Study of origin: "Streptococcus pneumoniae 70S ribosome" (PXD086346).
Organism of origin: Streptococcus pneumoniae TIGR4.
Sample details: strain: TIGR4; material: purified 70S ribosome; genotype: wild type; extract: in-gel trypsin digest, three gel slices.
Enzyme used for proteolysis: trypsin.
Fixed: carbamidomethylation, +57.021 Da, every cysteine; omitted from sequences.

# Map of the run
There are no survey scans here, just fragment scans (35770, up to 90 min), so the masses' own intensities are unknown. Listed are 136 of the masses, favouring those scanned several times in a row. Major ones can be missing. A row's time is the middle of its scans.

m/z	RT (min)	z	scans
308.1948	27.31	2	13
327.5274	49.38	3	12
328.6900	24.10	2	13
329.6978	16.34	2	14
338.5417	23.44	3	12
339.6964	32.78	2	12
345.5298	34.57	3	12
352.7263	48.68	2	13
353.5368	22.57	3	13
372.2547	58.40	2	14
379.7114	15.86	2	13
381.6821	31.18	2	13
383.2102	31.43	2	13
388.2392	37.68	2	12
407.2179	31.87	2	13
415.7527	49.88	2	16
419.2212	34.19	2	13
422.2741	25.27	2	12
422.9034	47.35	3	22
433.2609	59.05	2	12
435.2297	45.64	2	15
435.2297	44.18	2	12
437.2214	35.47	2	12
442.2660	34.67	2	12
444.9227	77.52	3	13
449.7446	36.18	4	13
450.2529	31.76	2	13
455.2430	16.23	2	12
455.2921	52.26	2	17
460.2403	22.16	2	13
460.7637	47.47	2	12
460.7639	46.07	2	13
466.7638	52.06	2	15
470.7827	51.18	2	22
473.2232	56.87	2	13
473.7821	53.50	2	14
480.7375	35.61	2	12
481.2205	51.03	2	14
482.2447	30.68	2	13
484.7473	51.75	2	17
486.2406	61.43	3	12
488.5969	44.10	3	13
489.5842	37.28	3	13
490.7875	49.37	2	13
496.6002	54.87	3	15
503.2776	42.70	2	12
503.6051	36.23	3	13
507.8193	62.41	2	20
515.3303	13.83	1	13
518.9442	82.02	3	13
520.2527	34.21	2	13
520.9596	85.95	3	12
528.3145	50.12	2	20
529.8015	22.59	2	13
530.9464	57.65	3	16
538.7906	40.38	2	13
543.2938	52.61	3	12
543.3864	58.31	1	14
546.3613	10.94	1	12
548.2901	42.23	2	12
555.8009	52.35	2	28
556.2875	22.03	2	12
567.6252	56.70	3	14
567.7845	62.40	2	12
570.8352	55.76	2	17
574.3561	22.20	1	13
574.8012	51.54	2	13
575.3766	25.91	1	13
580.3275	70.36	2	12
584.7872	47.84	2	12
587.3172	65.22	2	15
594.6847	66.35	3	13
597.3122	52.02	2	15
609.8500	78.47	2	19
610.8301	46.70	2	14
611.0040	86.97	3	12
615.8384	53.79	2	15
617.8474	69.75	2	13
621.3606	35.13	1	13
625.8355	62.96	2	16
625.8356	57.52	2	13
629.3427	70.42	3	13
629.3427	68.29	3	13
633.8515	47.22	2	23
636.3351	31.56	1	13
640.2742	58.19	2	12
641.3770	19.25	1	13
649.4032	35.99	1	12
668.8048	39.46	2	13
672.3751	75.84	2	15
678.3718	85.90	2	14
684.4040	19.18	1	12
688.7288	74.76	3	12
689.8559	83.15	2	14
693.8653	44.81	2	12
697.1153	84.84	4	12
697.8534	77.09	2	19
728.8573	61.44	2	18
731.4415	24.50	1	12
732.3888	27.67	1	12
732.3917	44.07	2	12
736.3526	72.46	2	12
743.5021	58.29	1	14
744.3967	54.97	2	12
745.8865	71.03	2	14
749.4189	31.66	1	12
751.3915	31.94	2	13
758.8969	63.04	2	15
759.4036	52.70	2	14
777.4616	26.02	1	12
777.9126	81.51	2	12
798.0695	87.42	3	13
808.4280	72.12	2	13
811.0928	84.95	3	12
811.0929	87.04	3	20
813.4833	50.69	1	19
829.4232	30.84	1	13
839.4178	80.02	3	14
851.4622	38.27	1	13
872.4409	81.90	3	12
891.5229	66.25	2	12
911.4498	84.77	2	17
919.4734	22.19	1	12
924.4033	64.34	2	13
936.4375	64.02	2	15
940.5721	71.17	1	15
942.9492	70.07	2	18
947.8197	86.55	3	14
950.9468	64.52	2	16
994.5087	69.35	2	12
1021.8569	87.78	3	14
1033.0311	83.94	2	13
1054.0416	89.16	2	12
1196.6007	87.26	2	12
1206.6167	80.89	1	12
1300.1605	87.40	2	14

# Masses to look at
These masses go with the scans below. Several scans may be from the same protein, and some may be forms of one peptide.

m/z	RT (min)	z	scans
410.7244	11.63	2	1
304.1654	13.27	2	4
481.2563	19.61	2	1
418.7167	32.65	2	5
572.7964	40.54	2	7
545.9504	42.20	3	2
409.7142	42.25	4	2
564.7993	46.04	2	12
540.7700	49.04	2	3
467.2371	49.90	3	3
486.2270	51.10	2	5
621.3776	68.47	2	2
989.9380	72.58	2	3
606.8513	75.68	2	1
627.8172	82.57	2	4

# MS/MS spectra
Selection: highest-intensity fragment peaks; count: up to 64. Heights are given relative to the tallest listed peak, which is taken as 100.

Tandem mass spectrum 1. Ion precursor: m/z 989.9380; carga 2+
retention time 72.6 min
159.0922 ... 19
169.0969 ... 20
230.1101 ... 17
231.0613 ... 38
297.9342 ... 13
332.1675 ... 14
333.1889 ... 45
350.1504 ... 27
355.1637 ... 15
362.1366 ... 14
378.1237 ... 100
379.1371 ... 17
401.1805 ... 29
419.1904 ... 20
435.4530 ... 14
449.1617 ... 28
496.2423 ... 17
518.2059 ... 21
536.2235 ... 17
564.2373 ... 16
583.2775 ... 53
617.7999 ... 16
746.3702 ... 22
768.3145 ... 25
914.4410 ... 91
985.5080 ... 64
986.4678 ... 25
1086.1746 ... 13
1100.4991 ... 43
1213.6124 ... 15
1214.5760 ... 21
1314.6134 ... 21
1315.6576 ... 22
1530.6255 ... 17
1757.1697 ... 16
Top hit: DDFASETIDAPAYSYWK - 99%
From: Oligopeptide transport system permease protein AmiD (amiD, P0A4M9)
Annotated peaks: 159.09 is Imm-W | 169.10 is internal AP | 231.06 is b_2 | 333.19 is y_2 | 378.12 is b_3 | 419.19 is internal PAYS | 449.16 is b_4 | 496.24 is y_3 | 583.28 is y_4 | 914.44 is y_7 | 1100.50 is y_9 | 1213.61 is y_10 | 1314.61 is y_11

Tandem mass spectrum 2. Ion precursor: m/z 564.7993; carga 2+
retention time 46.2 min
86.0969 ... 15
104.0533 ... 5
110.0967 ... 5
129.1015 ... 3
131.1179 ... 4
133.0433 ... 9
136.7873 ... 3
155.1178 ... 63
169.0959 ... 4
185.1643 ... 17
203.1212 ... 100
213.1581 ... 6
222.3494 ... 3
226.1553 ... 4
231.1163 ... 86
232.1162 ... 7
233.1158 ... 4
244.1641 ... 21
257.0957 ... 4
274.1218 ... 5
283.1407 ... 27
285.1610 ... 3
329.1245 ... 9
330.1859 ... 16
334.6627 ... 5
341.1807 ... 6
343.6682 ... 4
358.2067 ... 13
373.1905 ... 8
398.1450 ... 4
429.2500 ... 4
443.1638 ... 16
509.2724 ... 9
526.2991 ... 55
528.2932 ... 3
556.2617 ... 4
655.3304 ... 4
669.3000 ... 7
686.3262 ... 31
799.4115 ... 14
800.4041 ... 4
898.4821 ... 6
Top hit: VMVICPANPK - 99%
From: Large ribosomal subunit protein bL36 (rpmJ, P0A495)
Annotated peaks: 86.10 is Imm-L/I | 104.05 is Imm-M | 129.10 is y_1-H2O | 133.04 is Imm-C(cam) | 169.10 is internal PA | 185.16 is internal VI-CO | 203.12 is a_2 | 213.16 is internal VI | 226.16 is y_2-H2O | 231.12 is b_2 | 244.16 is y_2 | 274.12 is internal IC | 283.14 is internal PAN | 330.19 is b_3 | 341.18 is y_3-NH3 | 343.67 is y_6(2+) | 358.21 is y_3 | 373.19 is internal VIC | 429.25 is y_4 | 509.27 is y_5-NH3 | 526.30 is y_5 | 669.30 is y_6-NH3 | 686.33 is y_6 | 799.41 is y_7 | 898.48 is y_8

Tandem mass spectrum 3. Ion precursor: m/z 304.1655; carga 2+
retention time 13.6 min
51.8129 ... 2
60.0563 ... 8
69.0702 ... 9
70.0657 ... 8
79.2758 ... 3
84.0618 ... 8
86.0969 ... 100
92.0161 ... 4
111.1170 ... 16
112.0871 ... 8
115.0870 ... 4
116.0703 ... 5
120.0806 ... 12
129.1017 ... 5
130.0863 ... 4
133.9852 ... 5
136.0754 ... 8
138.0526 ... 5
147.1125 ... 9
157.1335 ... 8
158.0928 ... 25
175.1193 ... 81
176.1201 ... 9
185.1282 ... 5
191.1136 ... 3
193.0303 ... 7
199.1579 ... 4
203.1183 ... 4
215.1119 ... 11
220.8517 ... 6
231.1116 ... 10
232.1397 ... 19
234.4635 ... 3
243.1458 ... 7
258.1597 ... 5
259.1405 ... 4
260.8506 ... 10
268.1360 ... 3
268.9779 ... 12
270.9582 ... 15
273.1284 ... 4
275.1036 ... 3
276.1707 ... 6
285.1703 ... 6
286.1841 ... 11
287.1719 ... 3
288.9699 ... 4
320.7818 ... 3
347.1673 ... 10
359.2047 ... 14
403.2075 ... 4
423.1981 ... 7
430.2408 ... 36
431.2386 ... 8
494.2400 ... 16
Top hit: unknown

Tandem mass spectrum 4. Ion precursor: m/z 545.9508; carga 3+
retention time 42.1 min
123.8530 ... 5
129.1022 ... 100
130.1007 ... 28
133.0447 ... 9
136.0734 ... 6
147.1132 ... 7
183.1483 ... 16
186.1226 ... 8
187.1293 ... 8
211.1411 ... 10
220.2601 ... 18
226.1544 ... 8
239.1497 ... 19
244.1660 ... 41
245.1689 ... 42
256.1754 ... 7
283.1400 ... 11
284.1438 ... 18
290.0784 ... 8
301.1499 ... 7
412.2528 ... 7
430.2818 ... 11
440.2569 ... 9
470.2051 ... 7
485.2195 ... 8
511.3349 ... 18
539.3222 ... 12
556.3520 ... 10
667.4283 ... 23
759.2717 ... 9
Top hit: VRPSVKPICEYCK - 99%
From: Large ribosomal subunit protein bL36 (rpmJ, P0A495)
Annotated peaks: 129.10 is y_1-H2O | 136.07 is Imm-Y | 147.11 is y_1 | 239.15 is b_2-NH3 | 256.18 is b_2 | 412.25 is internal PSVK | 430.28 is b_8-H2O(2+) | 440.26 is b_4 | 470.21 is y_3 | 485.22 is y_7(2+) | 511.33 is a_5 | 539.32 is b_5 | 667.43 is b_6 | 759.27 is y_5

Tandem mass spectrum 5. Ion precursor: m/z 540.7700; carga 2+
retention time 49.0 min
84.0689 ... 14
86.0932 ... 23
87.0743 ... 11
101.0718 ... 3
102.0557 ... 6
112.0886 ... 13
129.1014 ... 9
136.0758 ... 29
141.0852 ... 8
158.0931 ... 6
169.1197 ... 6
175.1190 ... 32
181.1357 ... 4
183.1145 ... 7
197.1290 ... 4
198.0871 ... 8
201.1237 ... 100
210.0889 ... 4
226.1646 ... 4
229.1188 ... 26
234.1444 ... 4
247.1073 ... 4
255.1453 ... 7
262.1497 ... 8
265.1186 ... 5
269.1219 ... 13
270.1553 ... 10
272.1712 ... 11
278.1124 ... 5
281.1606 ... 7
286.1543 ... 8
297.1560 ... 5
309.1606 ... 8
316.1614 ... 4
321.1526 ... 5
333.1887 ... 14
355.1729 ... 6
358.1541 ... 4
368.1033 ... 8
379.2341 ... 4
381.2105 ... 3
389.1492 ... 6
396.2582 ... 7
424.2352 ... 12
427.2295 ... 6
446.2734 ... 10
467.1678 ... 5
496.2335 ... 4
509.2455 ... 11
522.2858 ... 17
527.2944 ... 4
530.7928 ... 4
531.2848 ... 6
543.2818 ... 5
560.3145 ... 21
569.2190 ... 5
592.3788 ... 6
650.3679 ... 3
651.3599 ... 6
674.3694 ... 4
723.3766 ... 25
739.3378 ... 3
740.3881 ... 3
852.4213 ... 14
Top hit: DLEYNLASR - 99%
From: Oligopeptide transport system permease protein AmiD (amiD, P0A4M9)
Annotated peaks: 102.06 is Imm-E | 112.09 is Imm-R-NH3 | 136.08 is Imm-Y | 158.09 is y_1-NH3 | 175.12 is y_1 | 201.12 is a_2 | 229.12 is b_2 | 262.15 is y_2 | 278.11 is internal YN | 316.16 is y_3-NH3 | 333.19 is y_3 | 446.27 is y_4 | 543.28 is y_5-NH3 | 560.31 is y_5 | 723.38 is y_6 | 852.42 is y_7

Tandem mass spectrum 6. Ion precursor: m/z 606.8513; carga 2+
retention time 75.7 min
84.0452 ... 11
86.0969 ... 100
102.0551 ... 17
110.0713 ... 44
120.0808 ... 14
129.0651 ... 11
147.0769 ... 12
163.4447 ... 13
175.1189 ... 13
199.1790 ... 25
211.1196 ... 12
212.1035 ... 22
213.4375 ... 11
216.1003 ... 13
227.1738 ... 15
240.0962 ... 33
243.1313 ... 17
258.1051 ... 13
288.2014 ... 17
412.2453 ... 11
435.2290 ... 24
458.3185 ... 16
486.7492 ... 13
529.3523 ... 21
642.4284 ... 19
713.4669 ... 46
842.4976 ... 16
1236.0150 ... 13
Top hit: EQLEALAAVLR - 99%
From: Aminotransferase (araT, A0A0H2UN02)
Annotated peaks: 84.05 is Imm-E-H2O | 86.10 is Imm-L/I | 102.06 is a_1 | 175.12 is y_1 | 240.10 is b_2-H2O | 243.13 is internal LE | 258.11 is b_2 | 288.20 is y_2 | 529.35 is y_5 | 642.43 is y_6 | 713.47 is y_7 | 842.50 is y_8

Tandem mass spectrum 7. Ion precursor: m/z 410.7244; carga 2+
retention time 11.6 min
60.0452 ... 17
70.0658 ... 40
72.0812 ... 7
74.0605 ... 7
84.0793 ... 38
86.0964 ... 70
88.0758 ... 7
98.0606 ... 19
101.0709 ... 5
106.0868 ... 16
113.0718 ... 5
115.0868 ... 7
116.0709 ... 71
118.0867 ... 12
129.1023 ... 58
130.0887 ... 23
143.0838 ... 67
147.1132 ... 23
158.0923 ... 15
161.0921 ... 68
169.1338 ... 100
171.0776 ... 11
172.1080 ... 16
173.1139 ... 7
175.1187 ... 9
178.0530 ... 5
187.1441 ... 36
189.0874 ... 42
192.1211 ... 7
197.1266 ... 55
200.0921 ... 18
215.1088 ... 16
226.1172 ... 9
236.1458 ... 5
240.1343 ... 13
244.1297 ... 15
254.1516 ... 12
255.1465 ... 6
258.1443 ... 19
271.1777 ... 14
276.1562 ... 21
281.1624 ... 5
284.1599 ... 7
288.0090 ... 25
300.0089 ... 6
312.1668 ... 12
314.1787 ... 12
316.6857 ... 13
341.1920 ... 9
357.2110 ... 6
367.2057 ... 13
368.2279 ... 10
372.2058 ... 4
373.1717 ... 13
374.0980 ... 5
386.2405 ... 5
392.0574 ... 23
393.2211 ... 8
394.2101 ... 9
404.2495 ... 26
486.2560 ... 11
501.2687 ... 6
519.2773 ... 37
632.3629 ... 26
Top hit: STIDKEK - 99%
From: Oligopeptide transport system permease protein AmiD (amiD, P0A4M9)
Annotated peaks: 60.05 is a_1 | 74.06 is Imm-T | 86.10 is Imm-L/I | 129.10 is y_1-H2O | 130.09 is y_1-NH3 | 147.11 is y_1 | 161.09 is a_2 | 171.08 is b_2-H2O | 189.09 is b_2 | 258.14 is y_2-H2O | 276.16 is y_2 | 284.16 is b_3-H2O | 316.69 is y_5(2+) | 357.21 is internal IDK | 367.21 is y_6(2+) | 373.17 is internal DKE | 386.24 is y_3-H2O | 404.25 is y_3 | 486.26 is internal IDKE | 501.27 is y_4-H2O | 519.28 is y_4 | 632.36 is y_5

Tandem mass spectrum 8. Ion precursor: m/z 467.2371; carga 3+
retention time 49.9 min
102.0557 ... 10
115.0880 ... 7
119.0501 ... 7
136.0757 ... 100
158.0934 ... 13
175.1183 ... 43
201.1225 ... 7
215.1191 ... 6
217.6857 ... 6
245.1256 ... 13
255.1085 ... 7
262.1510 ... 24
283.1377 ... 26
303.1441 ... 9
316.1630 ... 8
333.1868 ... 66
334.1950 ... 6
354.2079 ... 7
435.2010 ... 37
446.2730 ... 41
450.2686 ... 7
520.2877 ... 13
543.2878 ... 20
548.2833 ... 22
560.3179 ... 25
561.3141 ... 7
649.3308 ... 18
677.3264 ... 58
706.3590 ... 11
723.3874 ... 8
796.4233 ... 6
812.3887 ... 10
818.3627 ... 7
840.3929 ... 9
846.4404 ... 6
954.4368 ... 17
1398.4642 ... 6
Relative to scan 5, this peptide measures about 319.16 Da heavier. The peaks in common include scan 5's y_1, y_2, y_3, y_4, y_5 and y_6. Shifted by that mass: scan 5's b_2 to 548.28 (b_4 here).
Top hit: YRDLEYNLASR - 99%
From: Oligopeptide transport system permease protein AmiD (amiD, P0A4M9)
Annotated peaks: 102.06 is Imm-E | 136.08 is Imm-Y | 158.09 is y_1-NH3 | 175.12 is y_1 | 245.13 is y_2-NH3 | 262.15 is y_2 | 303.14 is b_2-NH3 | 316.16 is y_3-NH3 | 333.19 is y_3 | 435.20 is b_3 | 446.27 is y_4 | 520.29 is a_4 | 543.29 is y_5-NH3 | 548.28 is b_4 | 560.32 is y_5 | 649.33 is a_5 | 677.33 is b_5 | 706.36 is y_6-NH3 | 723.39 is y_6 | 840.39 is b_6 | 954.44 is b_7

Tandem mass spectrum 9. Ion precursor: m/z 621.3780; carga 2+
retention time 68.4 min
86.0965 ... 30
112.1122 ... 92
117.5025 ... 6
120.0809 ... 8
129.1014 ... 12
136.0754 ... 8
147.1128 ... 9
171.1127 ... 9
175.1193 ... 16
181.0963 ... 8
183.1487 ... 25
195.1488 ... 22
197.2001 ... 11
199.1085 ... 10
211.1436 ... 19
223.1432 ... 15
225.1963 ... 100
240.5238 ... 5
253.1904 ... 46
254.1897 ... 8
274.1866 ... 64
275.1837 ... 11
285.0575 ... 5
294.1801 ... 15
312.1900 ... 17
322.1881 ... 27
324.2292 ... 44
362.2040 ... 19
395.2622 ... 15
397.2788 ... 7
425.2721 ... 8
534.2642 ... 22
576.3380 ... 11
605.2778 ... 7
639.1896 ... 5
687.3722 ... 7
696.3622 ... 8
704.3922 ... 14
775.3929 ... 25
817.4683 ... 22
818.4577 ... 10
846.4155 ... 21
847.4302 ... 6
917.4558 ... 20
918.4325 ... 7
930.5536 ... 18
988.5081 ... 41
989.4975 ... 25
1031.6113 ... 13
Top hit: LPTLIQTISQK - 99%
From: ManO (SP_0412, A0A0H2UNI9)
Annotated peaks: 86.10 is Imm-L/I | 129.10 is y_1-H2O | 147.11 is y_1 | 183.15 is a_2 | 211.14 is b_2 | 294.18 is b_3-H2O | 312.19 is b_3 | 362.20 is y_3 | 397.28 is a_4 | 425.27 is b_4 | 576.34 is y_5 | 687.37 is y_6-NH3 | 704.39 is y_6 | 817.47 is y_7 | 930.55 is y_8 | 1031.61 is y_9

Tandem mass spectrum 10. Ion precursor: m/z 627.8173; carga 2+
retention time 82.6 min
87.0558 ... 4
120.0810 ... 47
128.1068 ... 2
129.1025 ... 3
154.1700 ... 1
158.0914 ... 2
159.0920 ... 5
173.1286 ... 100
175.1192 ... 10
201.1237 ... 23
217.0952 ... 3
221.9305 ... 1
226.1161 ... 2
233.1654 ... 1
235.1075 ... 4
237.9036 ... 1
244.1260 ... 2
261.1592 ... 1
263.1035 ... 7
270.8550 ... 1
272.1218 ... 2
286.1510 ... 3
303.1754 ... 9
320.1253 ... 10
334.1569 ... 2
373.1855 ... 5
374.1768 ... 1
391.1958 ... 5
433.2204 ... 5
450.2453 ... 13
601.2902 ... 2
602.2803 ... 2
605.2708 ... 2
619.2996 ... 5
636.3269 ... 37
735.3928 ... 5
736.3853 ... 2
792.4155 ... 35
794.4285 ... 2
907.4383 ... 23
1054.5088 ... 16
Top hit: SLFDGVWFGAR - 99%
From: Oligopeptide transport system permease protein AmiD (amiD, P0A4M9)
Annotated peaks: 120.08 is Imm-F | 158.09 is y_1-NH3 | 159.09 is Imm-W | 173.13 is a_2 | 175.12 is y_1 | 201.12 is b_2 | 233.17 is internal LF-CO | 235.11 is internal FD-CO | 261.16 is internal LF | 263.10 is internal FD | 272.12 is internal DGV | 286.15 is y_3-NH3 | 303.18 is y_3 | 320.13 is internal FDG | 334.16 is internal WF | 433.22 is y_4-NH3 | 450.25 is y_4 | 601.29 is b_6-H2O | 619.30 is b_6 | 636.33 is y_5 | 735.39 is y_6 | 792.42 is y_7 | 907.44 is y_8 | 1054.51 is y_9

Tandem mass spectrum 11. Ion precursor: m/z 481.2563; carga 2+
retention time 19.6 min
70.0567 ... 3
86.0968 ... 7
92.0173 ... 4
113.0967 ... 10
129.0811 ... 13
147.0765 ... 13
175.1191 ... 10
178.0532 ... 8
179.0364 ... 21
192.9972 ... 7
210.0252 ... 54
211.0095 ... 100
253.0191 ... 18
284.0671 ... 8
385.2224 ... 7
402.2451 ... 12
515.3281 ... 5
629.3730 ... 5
Top hit: SSGTNLNLR - 99%
From: ABC transporter, permease protein (SP_2231, A0A0H2US56)
Annotated peaks: 86.10 is Imm-L/I | 147.08 is a_2 | 175.12 is y_1 | 385.22 is y_3-NH3 | 402.25 is y_3 | 515.33 is y_4 | 629.37 is y_5

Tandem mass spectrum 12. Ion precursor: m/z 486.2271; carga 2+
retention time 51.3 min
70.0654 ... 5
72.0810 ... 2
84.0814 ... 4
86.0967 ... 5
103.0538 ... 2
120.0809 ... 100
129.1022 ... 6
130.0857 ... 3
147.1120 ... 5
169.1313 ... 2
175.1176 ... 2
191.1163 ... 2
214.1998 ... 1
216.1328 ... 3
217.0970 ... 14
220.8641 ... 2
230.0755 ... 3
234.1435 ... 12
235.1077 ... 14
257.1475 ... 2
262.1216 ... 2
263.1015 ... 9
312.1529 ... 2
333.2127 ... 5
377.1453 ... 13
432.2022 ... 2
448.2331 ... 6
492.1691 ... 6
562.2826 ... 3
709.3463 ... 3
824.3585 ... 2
Top hit: FDFNDVSK - 99%
From: Oligopeptide transport system permease protein AmiD (amiD, P0A4M9)
Annotated peaks: 72.08 is Imm-V | 84.08 is Imm-K-NH3 | 120.08 is Imm-F | 129.10 is y_1-H2O | 130.09 is y_1-NH3 | 147.11 is y_1 | 216.13 is y_2-H2O | 230.08 is internal ND | 234.14 is y_2 | 235.11 is a_2 | 263.10 is b_2 | 333.21 is y_3 | 377.15 is internal DFN | 448.23 is y_4 | 492.17 is internal DFND | 562.28 is y_5 | 709.35 is y_6

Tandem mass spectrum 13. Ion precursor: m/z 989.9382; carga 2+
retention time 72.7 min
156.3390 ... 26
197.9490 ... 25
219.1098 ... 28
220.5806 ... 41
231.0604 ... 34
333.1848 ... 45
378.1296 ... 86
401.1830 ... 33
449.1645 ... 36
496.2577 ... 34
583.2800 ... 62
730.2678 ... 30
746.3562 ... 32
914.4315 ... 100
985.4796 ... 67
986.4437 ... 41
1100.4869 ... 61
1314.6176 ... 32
Same precursor as scan 1 and at about the same time. The peaks in common include scan 1's b_2, b_3, b_4, y_4, y_7, y_9 and y_11.
Top hit: DDFASETIDAPAYSYWK - 99%
From: Oligopeptide transport system permease protein AmiD (amiD, P0A4M9)
Annotated peaks: 219.11 is internal FA | 231.06 is b_2 | 378.13 is b_3 | 449.16 is b_4 | 496.26 is y_3 | 583.28 is y_4 | 746.36 is y_5 | 914.43 is y_7 | 985.48 is y_8 | 1100.49 is y_9 | 1314.62 is y_11

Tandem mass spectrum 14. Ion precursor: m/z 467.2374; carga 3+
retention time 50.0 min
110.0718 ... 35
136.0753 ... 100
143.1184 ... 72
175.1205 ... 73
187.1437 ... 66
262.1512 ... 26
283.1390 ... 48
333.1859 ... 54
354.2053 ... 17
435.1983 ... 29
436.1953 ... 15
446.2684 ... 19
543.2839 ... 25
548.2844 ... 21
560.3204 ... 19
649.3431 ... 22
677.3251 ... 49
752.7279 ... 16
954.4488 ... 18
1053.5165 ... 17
Same precursor as scan 8 and at about the same time. Recurring here: scan 8's b_4, b_5, b_7, y_1, y_2, y_3, y_4 and y_5.
Top hit: YRDLEYNLASR - 99%
From: Oligopeptide transport system permease protein AmiD (amiD, P0A4M9)
Annotated peaks: 136.08 is Imm-Y | 175.12 is y_1 | 262.15 is y_2 | 333.19 is y_3 | 435.20 is b_3 | 446.27 is y_4 | 543.28 is y_5-NH3 | 548.28 is b_4 | 560.32 is y_5 | 677.33 is b_5 | 954.45 is b_7

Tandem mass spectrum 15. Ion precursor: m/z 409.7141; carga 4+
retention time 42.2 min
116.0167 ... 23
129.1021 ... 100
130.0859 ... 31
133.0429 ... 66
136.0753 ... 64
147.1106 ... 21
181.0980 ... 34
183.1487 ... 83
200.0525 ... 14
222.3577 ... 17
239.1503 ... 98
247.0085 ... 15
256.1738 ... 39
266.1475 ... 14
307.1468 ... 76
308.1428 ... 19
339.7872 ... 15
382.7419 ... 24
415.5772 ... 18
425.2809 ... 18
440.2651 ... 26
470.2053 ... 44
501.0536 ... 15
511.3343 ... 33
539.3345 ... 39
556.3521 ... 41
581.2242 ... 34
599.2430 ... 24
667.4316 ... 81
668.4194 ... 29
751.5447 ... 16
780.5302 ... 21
The same neutral mass as scan 4, at another charge and at about the same time. Shared peaks include that scan's b_2, b_4, b_5, b_6, y_1 and y_3.
Top hit: VRPSVKPICEYCK - 99%
From: Large ribosomal subunit protein bL36 (rpmJ, P0A495)
Annotated peaks: 129.10 is y_1-H2O | 130.09 is y_1-NH3 | 133.04 is Imm-C(cam) | 136.08 is Imm-Y | 147.11 is y_1 | 239.15 is b_2-NH3 | 256.17 is b_2 | 307.15 is y_2 | 382.74 is b_7(2+) | 440.27 is b_4 | 470.21 is y_3 | 511.33 is a_5 | 539.33 is b_5 | 599.24 is y_4 | 667.43 is b_6

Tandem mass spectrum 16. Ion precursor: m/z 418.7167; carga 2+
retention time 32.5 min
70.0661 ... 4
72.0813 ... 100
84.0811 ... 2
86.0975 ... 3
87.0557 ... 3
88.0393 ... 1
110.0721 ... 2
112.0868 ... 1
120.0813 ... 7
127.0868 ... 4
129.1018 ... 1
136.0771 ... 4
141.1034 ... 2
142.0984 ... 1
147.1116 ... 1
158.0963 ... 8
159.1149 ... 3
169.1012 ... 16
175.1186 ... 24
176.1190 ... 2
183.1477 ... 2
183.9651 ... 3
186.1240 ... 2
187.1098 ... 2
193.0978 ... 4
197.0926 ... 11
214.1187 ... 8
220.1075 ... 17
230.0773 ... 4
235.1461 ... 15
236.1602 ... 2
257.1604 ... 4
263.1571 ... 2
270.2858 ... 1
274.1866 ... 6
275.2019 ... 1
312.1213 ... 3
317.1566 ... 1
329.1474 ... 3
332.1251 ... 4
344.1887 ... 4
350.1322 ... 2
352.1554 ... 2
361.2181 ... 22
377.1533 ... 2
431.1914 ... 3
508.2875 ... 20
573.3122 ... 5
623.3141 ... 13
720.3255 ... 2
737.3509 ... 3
Top hit: VNDFSVR - 99%
From: Oligopeptide transport system permease protein AmiD (amiD, P0A4M9)
Annotated peaks: 72.08 is Imm-V | 87.06 is Imm-N | 88.04 is Imm-D | 112.09 is Imm-R-NH3 | 120.08 is Imm-F | 175.12 is y_1 | 186.12 is a_2 | 197.09 is b_2-NH3 | 214.12 is b_2 | 230.08 is internal ND | 257.16 is y_2-NH3 | 274.19 is y_2 | 312.12 is b_3-NH3 | 329.15 is b_3 | 332.13 is internal DFS-H2O | 344.19 is y_3-NH3 | 350.13 is internal DFS | 361.22 is y_3 | 508.29 is y_4 | 623.31 is y_5 | 720.33 is y_6-NH3 | 737.35 is y_6

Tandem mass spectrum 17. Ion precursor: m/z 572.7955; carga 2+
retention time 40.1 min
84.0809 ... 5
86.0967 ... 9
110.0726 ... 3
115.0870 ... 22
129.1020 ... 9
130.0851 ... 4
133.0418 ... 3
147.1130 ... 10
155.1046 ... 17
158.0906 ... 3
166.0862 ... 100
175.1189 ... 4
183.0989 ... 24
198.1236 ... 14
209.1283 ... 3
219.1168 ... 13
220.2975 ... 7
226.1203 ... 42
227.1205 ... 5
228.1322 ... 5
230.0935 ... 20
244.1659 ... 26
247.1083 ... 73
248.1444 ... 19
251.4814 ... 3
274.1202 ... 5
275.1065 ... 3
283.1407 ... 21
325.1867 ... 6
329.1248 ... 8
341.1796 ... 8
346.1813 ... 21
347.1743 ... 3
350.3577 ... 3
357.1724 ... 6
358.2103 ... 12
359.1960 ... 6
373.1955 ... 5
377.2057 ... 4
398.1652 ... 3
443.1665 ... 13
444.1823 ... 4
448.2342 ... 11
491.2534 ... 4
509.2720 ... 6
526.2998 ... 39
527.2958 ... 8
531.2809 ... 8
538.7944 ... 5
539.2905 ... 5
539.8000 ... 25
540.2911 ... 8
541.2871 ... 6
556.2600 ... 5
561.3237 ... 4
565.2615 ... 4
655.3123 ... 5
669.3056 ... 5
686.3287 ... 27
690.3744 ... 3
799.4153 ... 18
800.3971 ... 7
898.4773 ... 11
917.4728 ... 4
Against scan 2, this peptide measures about 15.99 Da heavier. The peaks in common include that scan's y_2, y_3, y_5, y_6, y_7 and y_8. Moved by the same mass: scan 2's b_2 to 247.11, b_3 to 346.18.
Top hit: VM(ox)VICPANPK - 99%
From: Large ribosomal subunit protein bL36 (rpmJ, P0A495)
Annotated peaks: 84.08 is Imm-K-NH3 | 86.10 is Imm-L/I | 129.10 is y_1-H2O | 130.09 is y_1-NH3 | 133.04 is Imm-C(cam) | 147.11 is y_1 | 219.12 is a_2 | 244.17 is y_2 | 247.11 is b_2 | 283.14 is internal PAN | 341.18 is y_3-NH3 | 346.18 is b_3 | 358.21 is y_3 | 509.27 is y_5-NH3 | 526.30 is y_5 | 669.31 is y_6-NH3 | 686.33 is y_6 | 799.42 is y_7 | 898.48 is y_8

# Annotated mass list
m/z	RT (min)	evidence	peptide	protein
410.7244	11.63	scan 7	STIDKEK	amiD
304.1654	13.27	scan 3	no label	-
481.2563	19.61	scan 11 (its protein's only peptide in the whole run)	SSGTNLNLR	ABC transporter, permease protein (A0A0H2US56) (rests on one peptide)
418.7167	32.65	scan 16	VNDFSVR	amiD
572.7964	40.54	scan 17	VM(ox)VICPANPK	rpmJ
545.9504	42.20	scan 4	VRPSVKPICEYCK	rpmJ
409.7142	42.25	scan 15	VRPSVKPICEYCK	rpmJ
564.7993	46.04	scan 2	VMVICPANPK	rpmJ
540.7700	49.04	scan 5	DLEYNLASR	amiD
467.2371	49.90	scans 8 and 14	YRDLEYNLASR	amiD
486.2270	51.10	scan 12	FDFNDVSK	amiD
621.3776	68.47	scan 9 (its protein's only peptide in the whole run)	LPTLIQTISQK	ManO (A0A0H2UNI9) (rests on one peptide)
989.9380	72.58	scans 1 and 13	DDFASETIDAPAYSYWK	amiD
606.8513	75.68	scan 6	EQLEALAAVLR	araT
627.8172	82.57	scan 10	SLFDGVWFGAR	amiD

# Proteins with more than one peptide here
- Scans 1, 5, 7, 8, 10, 12, 13, 14 and 16: 7 peptides of Oligopeptide transport system permease protein AmiD (amiD, P0A4M9). These scans cover residues 2-8, 15-31, 66-80, 98-108 and 195-205 of its 308 residues.
- Scans 2, 4, 15 and 17: 2 peptides of Large ribosomal subunit protein bL36 (rpmJ, P0A495). These scans cover residues 3-15 and 23-32 of its 38 residues.